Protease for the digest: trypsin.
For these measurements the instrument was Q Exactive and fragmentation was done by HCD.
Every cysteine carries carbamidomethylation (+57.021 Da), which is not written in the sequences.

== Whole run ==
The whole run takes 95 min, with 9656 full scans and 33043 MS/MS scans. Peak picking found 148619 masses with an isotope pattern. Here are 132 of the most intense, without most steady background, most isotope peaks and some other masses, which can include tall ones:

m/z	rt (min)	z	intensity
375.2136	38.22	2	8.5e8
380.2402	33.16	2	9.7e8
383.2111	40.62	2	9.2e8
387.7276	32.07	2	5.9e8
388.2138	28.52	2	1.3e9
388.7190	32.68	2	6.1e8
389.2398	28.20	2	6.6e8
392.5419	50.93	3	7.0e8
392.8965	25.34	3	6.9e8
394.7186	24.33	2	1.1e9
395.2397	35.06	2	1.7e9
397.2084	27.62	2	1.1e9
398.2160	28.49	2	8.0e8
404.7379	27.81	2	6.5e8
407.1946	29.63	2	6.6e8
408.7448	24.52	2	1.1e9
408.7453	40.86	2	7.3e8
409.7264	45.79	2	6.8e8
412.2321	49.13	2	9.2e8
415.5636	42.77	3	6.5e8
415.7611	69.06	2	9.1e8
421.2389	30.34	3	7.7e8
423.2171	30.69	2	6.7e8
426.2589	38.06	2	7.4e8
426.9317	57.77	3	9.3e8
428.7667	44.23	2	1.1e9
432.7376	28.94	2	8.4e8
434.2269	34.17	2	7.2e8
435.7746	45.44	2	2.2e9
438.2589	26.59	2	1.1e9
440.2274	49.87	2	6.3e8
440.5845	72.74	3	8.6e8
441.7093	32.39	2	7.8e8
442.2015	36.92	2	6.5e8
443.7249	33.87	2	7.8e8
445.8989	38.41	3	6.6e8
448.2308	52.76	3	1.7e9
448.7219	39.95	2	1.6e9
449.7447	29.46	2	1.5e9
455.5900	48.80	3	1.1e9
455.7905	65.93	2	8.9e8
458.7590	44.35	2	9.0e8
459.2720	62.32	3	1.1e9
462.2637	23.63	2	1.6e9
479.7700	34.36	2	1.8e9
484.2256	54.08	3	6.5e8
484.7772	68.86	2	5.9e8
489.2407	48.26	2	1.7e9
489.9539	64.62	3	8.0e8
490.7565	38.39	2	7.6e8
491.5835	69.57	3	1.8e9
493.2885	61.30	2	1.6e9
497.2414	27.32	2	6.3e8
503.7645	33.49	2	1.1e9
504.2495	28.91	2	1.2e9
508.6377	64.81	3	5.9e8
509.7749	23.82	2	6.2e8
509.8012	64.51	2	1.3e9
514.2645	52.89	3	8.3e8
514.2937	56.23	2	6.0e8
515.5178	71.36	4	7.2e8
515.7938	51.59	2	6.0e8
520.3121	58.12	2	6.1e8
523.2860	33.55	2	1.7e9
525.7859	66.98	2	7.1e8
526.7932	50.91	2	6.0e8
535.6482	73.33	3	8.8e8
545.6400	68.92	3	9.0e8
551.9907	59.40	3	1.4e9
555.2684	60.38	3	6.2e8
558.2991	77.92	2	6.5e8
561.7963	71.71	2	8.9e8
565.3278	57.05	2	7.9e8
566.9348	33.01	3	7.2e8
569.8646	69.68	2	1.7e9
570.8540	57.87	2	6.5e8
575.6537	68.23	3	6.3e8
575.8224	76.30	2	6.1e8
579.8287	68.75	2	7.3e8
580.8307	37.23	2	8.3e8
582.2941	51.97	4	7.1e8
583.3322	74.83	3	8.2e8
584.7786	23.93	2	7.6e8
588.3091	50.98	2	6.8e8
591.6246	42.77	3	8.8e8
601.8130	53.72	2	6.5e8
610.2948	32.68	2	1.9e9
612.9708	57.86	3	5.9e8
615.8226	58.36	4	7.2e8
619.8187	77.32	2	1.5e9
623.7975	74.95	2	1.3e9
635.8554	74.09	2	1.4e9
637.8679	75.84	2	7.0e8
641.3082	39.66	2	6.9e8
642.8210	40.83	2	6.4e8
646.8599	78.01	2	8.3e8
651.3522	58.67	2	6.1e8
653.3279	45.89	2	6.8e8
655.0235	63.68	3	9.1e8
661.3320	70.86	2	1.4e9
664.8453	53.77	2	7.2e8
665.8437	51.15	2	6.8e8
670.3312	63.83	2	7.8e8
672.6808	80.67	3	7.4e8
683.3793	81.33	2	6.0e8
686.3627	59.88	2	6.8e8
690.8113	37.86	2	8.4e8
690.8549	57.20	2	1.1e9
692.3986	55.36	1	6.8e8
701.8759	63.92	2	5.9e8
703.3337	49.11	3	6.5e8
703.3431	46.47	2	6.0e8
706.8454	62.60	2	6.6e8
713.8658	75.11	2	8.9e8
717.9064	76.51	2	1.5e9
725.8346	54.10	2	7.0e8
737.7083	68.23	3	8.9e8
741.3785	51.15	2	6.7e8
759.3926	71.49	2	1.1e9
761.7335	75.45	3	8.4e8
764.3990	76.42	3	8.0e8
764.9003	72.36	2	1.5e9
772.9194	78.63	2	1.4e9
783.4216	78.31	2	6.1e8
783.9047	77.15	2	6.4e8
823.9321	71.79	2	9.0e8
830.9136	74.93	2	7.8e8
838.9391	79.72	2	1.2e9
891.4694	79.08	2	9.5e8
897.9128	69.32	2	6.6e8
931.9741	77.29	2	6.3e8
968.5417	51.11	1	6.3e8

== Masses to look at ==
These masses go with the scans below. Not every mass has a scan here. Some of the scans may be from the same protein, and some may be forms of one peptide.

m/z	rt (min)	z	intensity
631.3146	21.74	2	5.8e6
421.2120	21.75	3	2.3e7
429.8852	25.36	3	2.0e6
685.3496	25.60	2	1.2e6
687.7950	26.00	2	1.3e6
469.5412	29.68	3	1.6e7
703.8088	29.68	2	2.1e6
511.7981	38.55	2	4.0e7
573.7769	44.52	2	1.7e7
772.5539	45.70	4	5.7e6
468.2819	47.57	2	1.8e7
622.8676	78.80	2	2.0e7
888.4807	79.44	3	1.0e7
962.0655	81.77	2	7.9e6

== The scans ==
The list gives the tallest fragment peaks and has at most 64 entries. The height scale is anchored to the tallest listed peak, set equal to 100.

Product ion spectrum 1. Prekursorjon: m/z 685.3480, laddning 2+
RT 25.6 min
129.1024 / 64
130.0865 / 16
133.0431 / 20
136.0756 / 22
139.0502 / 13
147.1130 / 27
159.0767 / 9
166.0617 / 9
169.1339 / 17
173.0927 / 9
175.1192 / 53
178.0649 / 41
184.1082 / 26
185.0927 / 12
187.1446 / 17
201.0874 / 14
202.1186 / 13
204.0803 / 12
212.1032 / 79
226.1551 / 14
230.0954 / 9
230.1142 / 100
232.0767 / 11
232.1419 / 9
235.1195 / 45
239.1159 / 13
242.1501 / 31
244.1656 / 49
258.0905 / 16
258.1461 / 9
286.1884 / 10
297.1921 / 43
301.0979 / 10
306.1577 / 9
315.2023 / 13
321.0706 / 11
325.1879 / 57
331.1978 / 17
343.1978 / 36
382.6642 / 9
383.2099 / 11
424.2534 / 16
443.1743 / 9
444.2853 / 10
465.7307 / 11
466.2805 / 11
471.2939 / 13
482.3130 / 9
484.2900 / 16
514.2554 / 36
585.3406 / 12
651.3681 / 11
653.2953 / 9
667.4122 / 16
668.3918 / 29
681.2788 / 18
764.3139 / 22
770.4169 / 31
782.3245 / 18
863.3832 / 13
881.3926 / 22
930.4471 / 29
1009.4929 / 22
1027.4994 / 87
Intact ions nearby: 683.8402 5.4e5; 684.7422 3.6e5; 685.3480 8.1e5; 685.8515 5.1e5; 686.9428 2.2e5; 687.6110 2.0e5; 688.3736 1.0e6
ID: AGTLPCGQTHTVK [secure, 99%]
Fragment annotation: 129.1024 y1-H2O | 130.0865 y1-NH3 | 133.0431 Imm-C(cam) | 147.1130 y1 | 202.1186 a3 | 212.1032 b3-H2O | 230.1142 b3 | 315.2023 a4 | 325.1879 b4-H2O | 343.1978 b4 | 443.1743 internal PCGQ | 465.7307 y8++ | 466.2805 y4-H2O | 484.2900 y4 | 514.2554 y9++ | 585.3406 y5 | 681.2788 internal PCGQTH | 770.4169 y7 | 930.4471 y8 | 1009.4929 y9-H2O | 1027.4994 y9

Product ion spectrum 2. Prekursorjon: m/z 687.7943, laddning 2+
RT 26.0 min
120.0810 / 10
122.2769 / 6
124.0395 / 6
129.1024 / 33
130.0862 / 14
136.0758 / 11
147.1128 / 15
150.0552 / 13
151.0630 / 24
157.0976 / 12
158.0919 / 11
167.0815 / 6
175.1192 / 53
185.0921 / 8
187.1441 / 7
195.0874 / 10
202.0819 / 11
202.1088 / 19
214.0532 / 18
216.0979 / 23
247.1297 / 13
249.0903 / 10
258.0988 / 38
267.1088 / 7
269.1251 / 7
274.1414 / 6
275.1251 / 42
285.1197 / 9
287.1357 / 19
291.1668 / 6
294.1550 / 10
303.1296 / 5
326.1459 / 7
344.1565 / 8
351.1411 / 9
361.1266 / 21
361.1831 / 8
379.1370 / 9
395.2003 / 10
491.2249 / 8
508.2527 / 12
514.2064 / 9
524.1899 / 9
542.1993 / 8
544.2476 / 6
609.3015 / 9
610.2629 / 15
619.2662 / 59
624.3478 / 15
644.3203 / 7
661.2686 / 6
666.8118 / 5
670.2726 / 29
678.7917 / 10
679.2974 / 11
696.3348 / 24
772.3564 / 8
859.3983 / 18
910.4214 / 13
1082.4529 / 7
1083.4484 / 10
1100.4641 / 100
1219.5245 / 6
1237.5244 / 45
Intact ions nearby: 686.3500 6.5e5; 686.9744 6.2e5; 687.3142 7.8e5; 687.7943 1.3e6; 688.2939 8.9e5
ID: HHD(-h2o)GSYSTFGER [uncertain, 55%] or HHDGS(-h2o)YSTFGER [outside chance, 30%]
Fragment annotation for the leading candidate: 120.0810 Imm-F | 136.0758 Imm-Y | 158.0919 y1-NH3 | 175.1192 y1 | 247.1297 a2 | 275.1251 b2 | 287.1357 y2-NH3 | 344.1565 y3-NH3 | 361.1831 y3 | 379.1370 internal HD(-h2o)GS | 491.2249 y4-NH3 | 508.2527 y4 | 609.3015 y5 | 610.2629 y11-H2O++ | 619.2662 y11++ | 678.7917 precursor-H2O++ | 679.2974 precursor-H2O++ isotope | 696.3348 y6 | 859.3983 y7 | 1082.4529 y10-H2O | 1083.4484 y10-NH3 | 1100.4641 y10 | 1219.5245 y11-H2O | 1237.5244 y11

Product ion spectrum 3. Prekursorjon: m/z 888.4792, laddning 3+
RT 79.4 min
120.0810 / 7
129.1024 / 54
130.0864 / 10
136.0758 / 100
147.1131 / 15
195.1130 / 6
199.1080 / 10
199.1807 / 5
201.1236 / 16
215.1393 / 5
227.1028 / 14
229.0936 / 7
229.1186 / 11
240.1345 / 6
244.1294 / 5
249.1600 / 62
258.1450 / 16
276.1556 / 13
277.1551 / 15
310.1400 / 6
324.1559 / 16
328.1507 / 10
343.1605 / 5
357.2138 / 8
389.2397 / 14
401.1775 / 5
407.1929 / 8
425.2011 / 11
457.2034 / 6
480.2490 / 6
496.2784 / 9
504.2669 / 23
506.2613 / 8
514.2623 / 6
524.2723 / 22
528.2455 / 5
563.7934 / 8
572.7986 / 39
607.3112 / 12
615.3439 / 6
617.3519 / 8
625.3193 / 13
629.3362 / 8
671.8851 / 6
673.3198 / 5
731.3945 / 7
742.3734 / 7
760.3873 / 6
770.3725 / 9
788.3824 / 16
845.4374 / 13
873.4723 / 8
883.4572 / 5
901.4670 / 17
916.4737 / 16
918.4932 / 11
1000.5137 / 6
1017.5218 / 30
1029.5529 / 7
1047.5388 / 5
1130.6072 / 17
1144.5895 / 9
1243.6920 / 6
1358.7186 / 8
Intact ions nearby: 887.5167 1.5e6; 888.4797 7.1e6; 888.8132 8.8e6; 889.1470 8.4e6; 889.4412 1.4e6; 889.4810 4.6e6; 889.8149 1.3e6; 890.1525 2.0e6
ID: YLPPETVTYLKDILTANNIDIEK [secure, 99%]
Fragment annotation: 129.1024 y1-H2O | 130.0864 y1-NH3 | 136.0758 Imm-Y | 147.1131 y1 | 195.1130 internal PP | 199.1080 internal PE-CO | 201.1236 internal TV | 215.1393 internal LT | 227.1028 internal PE | 229.0936 internal NN | 229.1186 internal DI | 244.1294 internal KD | 249.1600 a2 | 258.1450 y2-H2O | 276.1556 y2 | 277.1551 b2 | 310.1400 internal PET-H2O | 324.1559 internal PPE | 328.1507 internal PET | 343.1605 internal NID | 357.2138 internal LKD | 389.2397 y3 | 401.1775 internal TANN | 425.2011 internal PPET | 457.2034 internal NNID | 504.2669 y4 | 524.2723 internal PPETV | 617.3519 y5 | 625.3193 internal PPETVT | 731.3945 y6 | 845.4374 y7 | 873.4723 y15-NH3++ | 883.4572 b8-H2O | 901.4670 b8 | 916.4737 y8 | 1017.5218 y9 | 1130.6072 y10 | 1243.6920 y11 | 1358.7186 y12

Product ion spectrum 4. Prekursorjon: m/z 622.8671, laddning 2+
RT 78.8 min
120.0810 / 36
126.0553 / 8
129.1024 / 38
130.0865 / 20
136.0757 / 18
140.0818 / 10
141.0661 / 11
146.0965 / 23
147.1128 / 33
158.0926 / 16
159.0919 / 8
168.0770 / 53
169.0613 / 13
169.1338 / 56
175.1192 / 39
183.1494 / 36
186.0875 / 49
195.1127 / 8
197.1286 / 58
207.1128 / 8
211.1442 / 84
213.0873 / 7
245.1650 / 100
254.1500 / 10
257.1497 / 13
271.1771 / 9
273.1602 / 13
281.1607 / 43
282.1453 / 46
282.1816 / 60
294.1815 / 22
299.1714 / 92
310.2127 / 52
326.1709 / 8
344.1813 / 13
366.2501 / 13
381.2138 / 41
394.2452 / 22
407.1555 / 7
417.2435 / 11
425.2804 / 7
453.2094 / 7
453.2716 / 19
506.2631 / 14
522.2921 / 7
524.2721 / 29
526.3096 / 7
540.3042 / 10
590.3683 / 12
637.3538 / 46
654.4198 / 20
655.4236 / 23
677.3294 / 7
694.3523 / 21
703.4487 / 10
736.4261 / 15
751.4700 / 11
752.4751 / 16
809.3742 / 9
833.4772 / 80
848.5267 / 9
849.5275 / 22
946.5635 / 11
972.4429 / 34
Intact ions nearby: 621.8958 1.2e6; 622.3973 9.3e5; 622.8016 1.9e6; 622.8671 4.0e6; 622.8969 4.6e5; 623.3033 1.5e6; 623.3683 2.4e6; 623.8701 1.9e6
ID: QGLLPVLE(me)SFK [probable, 90%]
Fragment annotation: 120.0810 Imm-F | 129.1024 y1-H2O | 130.0865 y1-NH3 | 147.1128 y1 | 158.0926 a2 | 168.0770 b2-H2O | 169.0613 b2-NH3 | 169.1338 internal PV-CO | 183.1494 internal LP-CO | 186.0875 b2 | 197.1286 internal PV | 211.1442 internal LP | 257.1497 internal LE(me) | 271.1771 a3 | 281.1607 b3-H2O | 282.1453 b3-NH3 | 294.1815 y2 | 299.1714 b3 | 310.2127 internal LPV | 326.1709 internal LE(me)S-H2O | 344.1813 internal LE(me)S | 381.2138 y3 | 394.2452 b4-H2O | 417.2435 y7++ | 453.2716 internal PVLE(me) | 506.2631 y4-H2O | 524.2721 y4 | 540.3042 internal PVLE(me)S | 590.3683 b6-H2O | 637.3538 y5 | 703.4487 b7-H2O | 736.4261 y6 | 833.4772 y7 | 946.5635 y8

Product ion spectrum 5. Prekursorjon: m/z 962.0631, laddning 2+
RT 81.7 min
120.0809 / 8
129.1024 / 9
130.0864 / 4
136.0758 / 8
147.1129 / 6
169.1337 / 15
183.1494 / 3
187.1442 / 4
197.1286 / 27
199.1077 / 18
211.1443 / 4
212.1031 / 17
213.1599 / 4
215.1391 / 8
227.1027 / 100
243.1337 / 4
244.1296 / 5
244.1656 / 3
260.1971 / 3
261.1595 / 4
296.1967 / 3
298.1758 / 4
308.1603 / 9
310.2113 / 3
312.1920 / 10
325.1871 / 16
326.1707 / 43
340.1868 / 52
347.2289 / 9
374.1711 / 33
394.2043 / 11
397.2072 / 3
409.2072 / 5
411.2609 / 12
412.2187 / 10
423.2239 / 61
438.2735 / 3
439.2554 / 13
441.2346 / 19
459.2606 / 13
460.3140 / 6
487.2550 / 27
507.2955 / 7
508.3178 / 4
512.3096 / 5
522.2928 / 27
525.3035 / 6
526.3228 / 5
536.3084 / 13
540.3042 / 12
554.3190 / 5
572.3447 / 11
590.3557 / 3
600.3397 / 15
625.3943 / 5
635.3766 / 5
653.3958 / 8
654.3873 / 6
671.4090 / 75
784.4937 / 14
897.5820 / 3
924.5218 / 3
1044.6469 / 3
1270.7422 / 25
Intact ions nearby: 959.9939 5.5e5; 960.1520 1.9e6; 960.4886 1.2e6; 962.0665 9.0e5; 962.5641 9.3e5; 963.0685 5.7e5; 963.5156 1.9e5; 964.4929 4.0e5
ID: VPEITIPEFILPNLSLK [secure, 99%]
Fragment annotation: 120.0809 Imm-F | 129.1024 y1-H2O | 130.0864 y1-NH3 | 147.1129 y1 | 169.1337 a2 | 197.1286 b2 | 260.1971 y2 | 298.1758 a3 | 308.1603 b3-H2O | 312.1920 internal TIP | 325.1871 internal LPN | 326.1707 b3 | 340.1868 internal PEI | 347.2289 y3 | 374.1711 internal PEF | 411.2609 a4 | 412.2187 internal PNLS | 438.2735 internal ILPN | 439.2554 b4 | 441.2346 internal PEIT | 460.3140 y4 | 487.2550 internal IPEF | 512.3096 a5 | 522.2928 b5-H2O | 525.3035 internal PNLSL | 540.3042 b5 | 554.3190 internal PEITI | 600.3397 internal PEFIL | 635.3766 b6-H2O | 654.3873 y6-NH3 | 671.4090 y6 | 784.4937 y7 | 897.5820 y8 | 1044.6469 y9 | 1270.7422 y11

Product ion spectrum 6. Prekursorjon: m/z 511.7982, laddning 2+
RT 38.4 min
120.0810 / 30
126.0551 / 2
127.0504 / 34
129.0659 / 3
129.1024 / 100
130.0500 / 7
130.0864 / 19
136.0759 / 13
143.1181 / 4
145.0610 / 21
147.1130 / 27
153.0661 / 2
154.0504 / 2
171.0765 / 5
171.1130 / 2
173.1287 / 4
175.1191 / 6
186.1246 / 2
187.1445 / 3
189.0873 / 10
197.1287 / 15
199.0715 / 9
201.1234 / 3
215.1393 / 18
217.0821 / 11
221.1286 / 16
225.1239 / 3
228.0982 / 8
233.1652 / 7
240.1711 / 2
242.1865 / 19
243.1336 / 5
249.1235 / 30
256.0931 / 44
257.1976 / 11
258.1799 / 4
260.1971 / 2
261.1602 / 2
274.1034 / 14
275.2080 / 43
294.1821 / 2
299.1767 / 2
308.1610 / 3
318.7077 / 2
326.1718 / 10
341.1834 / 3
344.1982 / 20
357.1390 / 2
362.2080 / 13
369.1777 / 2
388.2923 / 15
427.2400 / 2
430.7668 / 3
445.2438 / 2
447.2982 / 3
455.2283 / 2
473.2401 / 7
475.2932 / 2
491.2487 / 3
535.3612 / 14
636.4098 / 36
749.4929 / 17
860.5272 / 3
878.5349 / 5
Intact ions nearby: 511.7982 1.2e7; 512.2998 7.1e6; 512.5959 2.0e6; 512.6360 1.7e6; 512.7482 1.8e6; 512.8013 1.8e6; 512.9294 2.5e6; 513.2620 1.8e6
ID: GSEITFIKK [secure, 99%]
Fragment annotation: 120.0810 Imm-F | 127.0504 b2-H2O | 129.1024 y1-H2O | 130.0864 y1-NH3 | 145.0610 b2 | 147.1130 y1 | 187.1445 internal IT-CO | 189.0873 internal SE-CO | 197.1287 internal IT-H2O | 199.0715 internal SE-H2O | 215.1393 internal IT | 217.0821 internal SE | 221.1286 internal TF-CO | 225.1239 internal EI-H2O | 233.1652 internal FI-CO | 242.1865 internal IK | 243.1336 internal EI | 249.1235 internal TF | 256.0931 b3-H2O | 257.1976 y2-H2O | 258.1799 y2-NH3 | 261.1602 internal FI | 274.1034 b3 | 275.2080 y2 | 318.7077 y5++ | 344.1982 internal ITF-H2O | 362.2080 internal ITF | 369.1777 b4-H2O | 388.2923 y3 | 430.7668 y7-H2O++ | 475.2932 internal ITFI | 491.2487 internal EITF | 535.3612 y4 | 636.4098 y5 | 749.4929 y6 | 860.5272 y7-H2O | 878.5349 y7

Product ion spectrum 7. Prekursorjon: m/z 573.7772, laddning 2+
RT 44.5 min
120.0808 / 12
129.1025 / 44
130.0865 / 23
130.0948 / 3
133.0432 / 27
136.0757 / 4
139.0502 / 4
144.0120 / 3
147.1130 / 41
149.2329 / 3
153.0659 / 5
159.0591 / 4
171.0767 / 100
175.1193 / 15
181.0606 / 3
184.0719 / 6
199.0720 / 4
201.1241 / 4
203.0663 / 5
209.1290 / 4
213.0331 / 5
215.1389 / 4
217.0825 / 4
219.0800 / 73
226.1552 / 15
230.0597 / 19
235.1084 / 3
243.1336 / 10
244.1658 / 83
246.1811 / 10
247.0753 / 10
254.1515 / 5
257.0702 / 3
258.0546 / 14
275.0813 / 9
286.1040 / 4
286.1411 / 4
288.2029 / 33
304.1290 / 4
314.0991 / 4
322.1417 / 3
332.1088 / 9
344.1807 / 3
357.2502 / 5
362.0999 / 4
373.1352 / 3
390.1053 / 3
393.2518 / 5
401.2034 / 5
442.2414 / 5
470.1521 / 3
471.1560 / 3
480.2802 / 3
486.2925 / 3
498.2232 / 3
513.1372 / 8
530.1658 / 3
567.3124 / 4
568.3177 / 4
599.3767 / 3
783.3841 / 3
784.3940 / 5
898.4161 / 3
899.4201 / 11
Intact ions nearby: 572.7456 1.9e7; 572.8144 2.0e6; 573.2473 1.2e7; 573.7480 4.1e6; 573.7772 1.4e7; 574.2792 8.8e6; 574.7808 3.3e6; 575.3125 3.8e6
ID: CNDGTIEIPK [secure, 99%]
Fragment annotation: 129.1025 y1-H2O | 130.0865 y1-NH3 | 133.0432 a1 | 147.1130 y1 | 226.1552 y2-H2O | 244.1658 y2 | 257.0702 b2-H2O | 258.0546 b2-NH3 | 275.0813 b2 | 344.1807 internal TIE | 357.2502 y3 | 390.1053 b3 | 401.2034 internal GTIE | 486.2925 y4 | 530.1658 b5-H2O | 599.3767 y5
Probably co-isolated: DMDSESSFVK (2+, m/z 572.75): 246.1811 y2 | 247.0753 b2 | 362.0999 b3 | 393.2518 y3 | 480.2802 y4 | 567.3124 y5 | 783.3841 y7 | 898.4161 y8

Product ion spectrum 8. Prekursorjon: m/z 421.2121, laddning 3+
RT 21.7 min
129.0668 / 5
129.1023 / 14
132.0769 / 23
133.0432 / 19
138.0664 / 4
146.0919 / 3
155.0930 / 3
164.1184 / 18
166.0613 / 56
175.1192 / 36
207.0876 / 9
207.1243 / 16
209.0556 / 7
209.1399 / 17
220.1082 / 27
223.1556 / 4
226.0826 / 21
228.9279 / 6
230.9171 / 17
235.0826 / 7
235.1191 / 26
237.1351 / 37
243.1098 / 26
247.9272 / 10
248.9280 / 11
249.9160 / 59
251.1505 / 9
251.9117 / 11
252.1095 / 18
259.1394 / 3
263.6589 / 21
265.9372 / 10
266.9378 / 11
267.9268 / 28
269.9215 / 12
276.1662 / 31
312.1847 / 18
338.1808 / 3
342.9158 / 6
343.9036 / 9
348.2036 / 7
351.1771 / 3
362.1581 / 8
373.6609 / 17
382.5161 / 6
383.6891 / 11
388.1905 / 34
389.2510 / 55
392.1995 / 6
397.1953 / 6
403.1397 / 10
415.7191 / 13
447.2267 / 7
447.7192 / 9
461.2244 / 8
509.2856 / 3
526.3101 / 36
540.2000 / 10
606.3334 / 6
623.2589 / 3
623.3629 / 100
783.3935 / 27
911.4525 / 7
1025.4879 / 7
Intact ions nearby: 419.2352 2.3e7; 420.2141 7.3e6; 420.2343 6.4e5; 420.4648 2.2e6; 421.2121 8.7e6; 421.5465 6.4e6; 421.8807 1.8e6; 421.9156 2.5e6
ID: VHNQCPHITR [secure, 99%]
Fragment annotation: 133.0432 Imm-C(cam) | 175.1192 y1 | 207.1243 internal PH-CO | 209.1399 a2 | 223.1556 internal HI-CO | 235.1191 internal PH | 237.1351 b2 | 243.1098 internal NQ | 251.1505 internal HI | 252.1095 internal HN | 259.1394 y2-NH3 | 263.6589 y4++ | 276.1662 y2 | 312.1847 y5++ | 348.2036 internal PHI | 351.1771 b3 | 383.6891 y6-NH3++ | 388.1905 y9+++ | 389.2510 y3 | 392.1995 y6++ | 403.1397 internal NQC | 447.2267 y7-H2O++ | 447.7192 y7-NH3++ | 461.2244 b4-H2O | 509.2856 y4-NH3 | 526.3101 y4 | 540.2000 internal HNQC | 606.3334 y5-NH3 | 623.3629 y5 | 783.3935 y6 | 911.4525 y7 | 1025.4879 y8

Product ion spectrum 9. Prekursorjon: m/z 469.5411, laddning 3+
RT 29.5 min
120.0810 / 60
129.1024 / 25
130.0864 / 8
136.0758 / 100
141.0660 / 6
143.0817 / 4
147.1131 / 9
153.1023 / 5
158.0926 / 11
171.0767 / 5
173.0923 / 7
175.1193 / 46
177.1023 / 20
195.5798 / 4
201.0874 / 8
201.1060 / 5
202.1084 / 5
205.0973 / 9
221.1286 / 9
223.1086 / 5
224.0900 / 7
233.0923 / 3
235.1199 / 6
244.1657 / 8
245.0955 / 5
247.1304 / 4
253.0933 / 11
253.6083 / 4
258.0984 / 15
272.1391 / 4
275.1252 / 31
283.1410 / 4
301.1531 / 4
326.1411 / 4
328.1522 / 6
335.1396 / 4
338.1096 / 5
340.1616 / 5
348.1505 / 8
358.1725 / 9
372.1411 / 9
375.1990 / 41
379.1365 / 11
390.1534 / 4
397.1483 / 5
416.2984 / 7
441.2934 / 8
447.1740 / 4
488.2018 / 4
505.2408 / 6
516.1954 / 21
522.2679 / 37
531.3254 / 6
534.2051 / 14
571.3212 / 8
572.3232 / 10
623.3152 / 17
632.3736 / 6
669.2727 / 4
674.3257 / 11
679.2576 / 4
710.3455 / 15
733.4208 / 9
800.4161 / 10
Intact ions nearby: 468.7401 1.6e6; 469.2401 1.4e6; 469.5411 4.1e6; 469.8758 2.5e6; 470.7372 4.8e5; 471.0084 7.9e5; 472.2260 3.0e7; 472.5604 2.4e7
ID: HHDGSYSTFGE(me)R [probable, 90%]
Fragment annotation: 120.0810 Imm-F | 136.0758 Imm-Y | 158.0926 y1-NH3 | 173.0923 internal GE(me)-CO | 175.1193 y1 | 177.1023 internal FG-CO | 195.5798 b3++ | 201.0874 internal GE(me) | 205.0973 internal FG | 224.0900 b4++ | 247.1304 a2 | 253.0933 internal HD | 275.1252 b2 | 301.1531 y2-NH3 | 358.1725 y3-NH3 | 372.1411 b3-H2O | 375.1990 y3 | 390.1534 b3 | 397.1483 internal HDGS | 447.1740 b4 | 505.2408 y4-NH3 | 516.1954 b5-H2O | 522.2679 y4 | 534.2051 b5 | 623.3152 y5 | 679.2576 b6-H2O | 710.3455 y6

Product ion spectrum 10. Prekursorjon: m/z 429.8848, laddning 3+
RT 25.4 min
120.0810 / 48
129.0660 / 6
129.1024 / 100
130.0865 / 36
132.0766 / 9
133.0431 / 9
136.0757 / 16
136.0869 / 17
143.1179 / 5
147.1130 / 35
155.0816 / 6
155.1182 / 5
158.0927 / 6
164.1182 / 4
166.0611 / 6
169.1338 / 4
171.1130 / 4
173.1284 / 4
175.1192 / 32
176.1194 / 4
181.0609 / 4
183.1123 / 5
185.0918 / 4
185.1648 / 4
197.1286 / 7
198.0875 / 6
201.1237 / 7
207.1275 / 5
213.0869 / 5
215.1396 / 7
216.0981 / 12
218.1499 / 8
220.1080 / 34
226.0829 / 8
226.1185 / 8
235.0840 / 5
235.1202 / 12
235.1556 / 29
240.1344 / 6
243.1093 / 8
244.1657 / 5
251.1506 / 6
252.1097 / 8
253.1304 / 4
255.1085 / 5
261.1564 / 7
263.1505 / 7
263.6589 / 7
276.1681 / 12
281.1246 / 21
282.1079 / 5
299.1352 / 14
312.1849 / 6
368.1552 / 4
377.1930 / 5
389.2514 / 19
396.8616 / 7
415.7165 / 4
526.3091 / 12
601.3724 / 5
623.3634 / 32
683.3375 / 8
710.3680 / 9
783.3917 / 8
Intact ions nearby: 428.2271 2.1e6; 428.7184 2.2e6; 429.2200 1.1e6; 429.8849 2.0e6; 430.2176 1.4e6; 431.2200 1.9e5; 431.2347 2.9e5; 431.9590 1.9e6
Against scan 8, this peptide measures about 26.02 Da heavier. Recurring here: that scan's y1, y2, y3, y4, y4++, y5, y5++ and y6. Moved by the same mass: that scan's b2 to 263.1505, b3 to 377.1930.
ID: (+26)-VHNQCPHITR [probable, 85%]
Fragment annotation: 132.0766 b2++ | 133.0431 Imm-C(cam) | 158.0927 y1-NH3 | 175.1192 y1 | 235.1556 a2 | 253.1304 b4++ | 263.1505 b2 | 263.6589 y4++ | 276.1681 y2 | 312.1849 y5++ | 377.1930 b3 | 389.2514 y3 | 526.3091 y4 | 623.3634 y5 | 783.3917 y6

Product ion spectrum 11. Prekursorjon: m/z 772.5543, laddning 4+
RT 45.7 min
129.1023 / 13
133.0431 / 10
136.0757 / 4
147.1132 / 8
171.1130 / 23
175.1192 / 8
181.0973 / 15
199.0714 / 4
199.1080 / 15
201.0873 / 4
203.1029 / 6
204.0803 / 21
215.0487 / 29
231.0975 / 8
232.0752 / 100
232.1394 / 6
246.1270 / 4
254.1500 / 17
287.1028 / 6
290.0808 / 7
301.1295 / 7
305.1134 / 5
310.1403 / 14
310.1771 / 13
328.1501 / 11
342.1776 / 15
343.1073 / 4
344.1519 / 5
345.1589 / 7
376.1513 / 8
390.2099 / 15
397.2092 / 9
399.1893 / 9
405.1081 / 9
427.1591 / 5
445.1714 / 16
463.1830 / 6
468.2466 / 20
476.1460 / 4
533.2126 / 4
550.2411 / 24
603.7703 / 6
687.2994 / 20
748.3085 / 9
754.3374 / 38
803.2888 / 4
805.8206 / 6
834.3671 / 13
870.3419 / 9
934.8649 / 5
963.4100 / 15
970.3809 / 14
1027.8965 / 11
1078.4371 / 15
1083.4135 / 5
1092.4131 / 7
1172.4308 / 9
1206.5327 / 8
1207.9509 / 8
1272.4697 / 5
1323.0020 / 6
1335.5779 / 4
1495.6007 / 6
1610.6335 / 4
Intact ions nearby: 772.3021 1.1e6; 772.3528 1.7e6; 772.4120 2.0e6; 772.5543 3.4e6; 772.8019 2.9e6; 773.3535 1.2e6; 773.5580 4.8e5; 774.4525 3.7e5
ID: ACIPTEACEDAEEDCEKDEFHCGTGR with an M+1 precursor [secure, 99%]
Fragment annotation: 133.0431 Imm-C(cam) | 171.1130 internal PT-CO | 175.1192 y1 | 181.0973 internal PT-H2O | 199.1080 internal PT | 201.0873 internal EA | 203.1029 internal TE-CO | 204.0803 a2 | 231.0975 internal TE | 232.0752 b2 | 232.1394 y2 | 290.0808 internal CE | 310.1403 internal PTE-H2O | 328.1501 internal PTE | 344.1519 y6++ | 345.1589 b3 | 390.2099 y4 | 399.1893 internal PTEA | 405.1081 internal CED | 476.1460 internal ACED | 533.2126 y5-NH3 | 550.2411 y5 | 603.7703 y10++ | 687.2994 y6 | 748.3085 y12++ | 805.8206 y13++ | 834.3671 y7 | 870.3419 y14++ | 934.8649 y15++ | 963.4100 y8 | 970.3809 y16++ | 1027.8965 y17++ | 1078.4371 y9 | 1083.4135 y18-H2O++ | 1092.4131 y18++ | 1172.4308 y19++ | 1206.5327 y10 | 1207.9509 y20++ | 1272.4697 y21++ | 1323.0020 y22++ | 1335.5779 y11 | 1495.6007 y12 | 1610.6335 y13

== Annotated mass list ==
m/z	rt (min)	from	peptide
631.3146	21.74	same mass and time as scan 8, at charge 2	VHNQCPHITR
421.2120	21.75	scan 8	VHNQCPHITR
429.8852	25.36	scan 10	(+26)-VHNQCPHITR
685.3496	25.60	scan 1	AGTLPCGQTHTVK
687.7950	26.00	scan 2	HHD(-h2o)GSYSTFGER (site uncertain)
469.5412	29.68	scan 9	HHDGSYSTFGE(me)R
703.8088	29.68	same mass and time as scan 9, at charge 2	HHDGSYSTFGE(me)R
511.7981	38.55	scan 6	GSEITFIKK
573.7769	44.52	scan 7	CNDGTIEIPK
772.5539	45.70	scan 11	ACIPTEACEDAEEDCEKDEFHCGTGR with an M+1 precursor
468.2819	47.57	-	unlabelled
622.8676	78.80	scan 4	QGLLPVLE(me)SFK
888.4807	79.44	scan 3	YLPPETVTYLKDILTANNIDIEK
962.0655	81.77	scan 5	VPEITIPEFILPNLSLK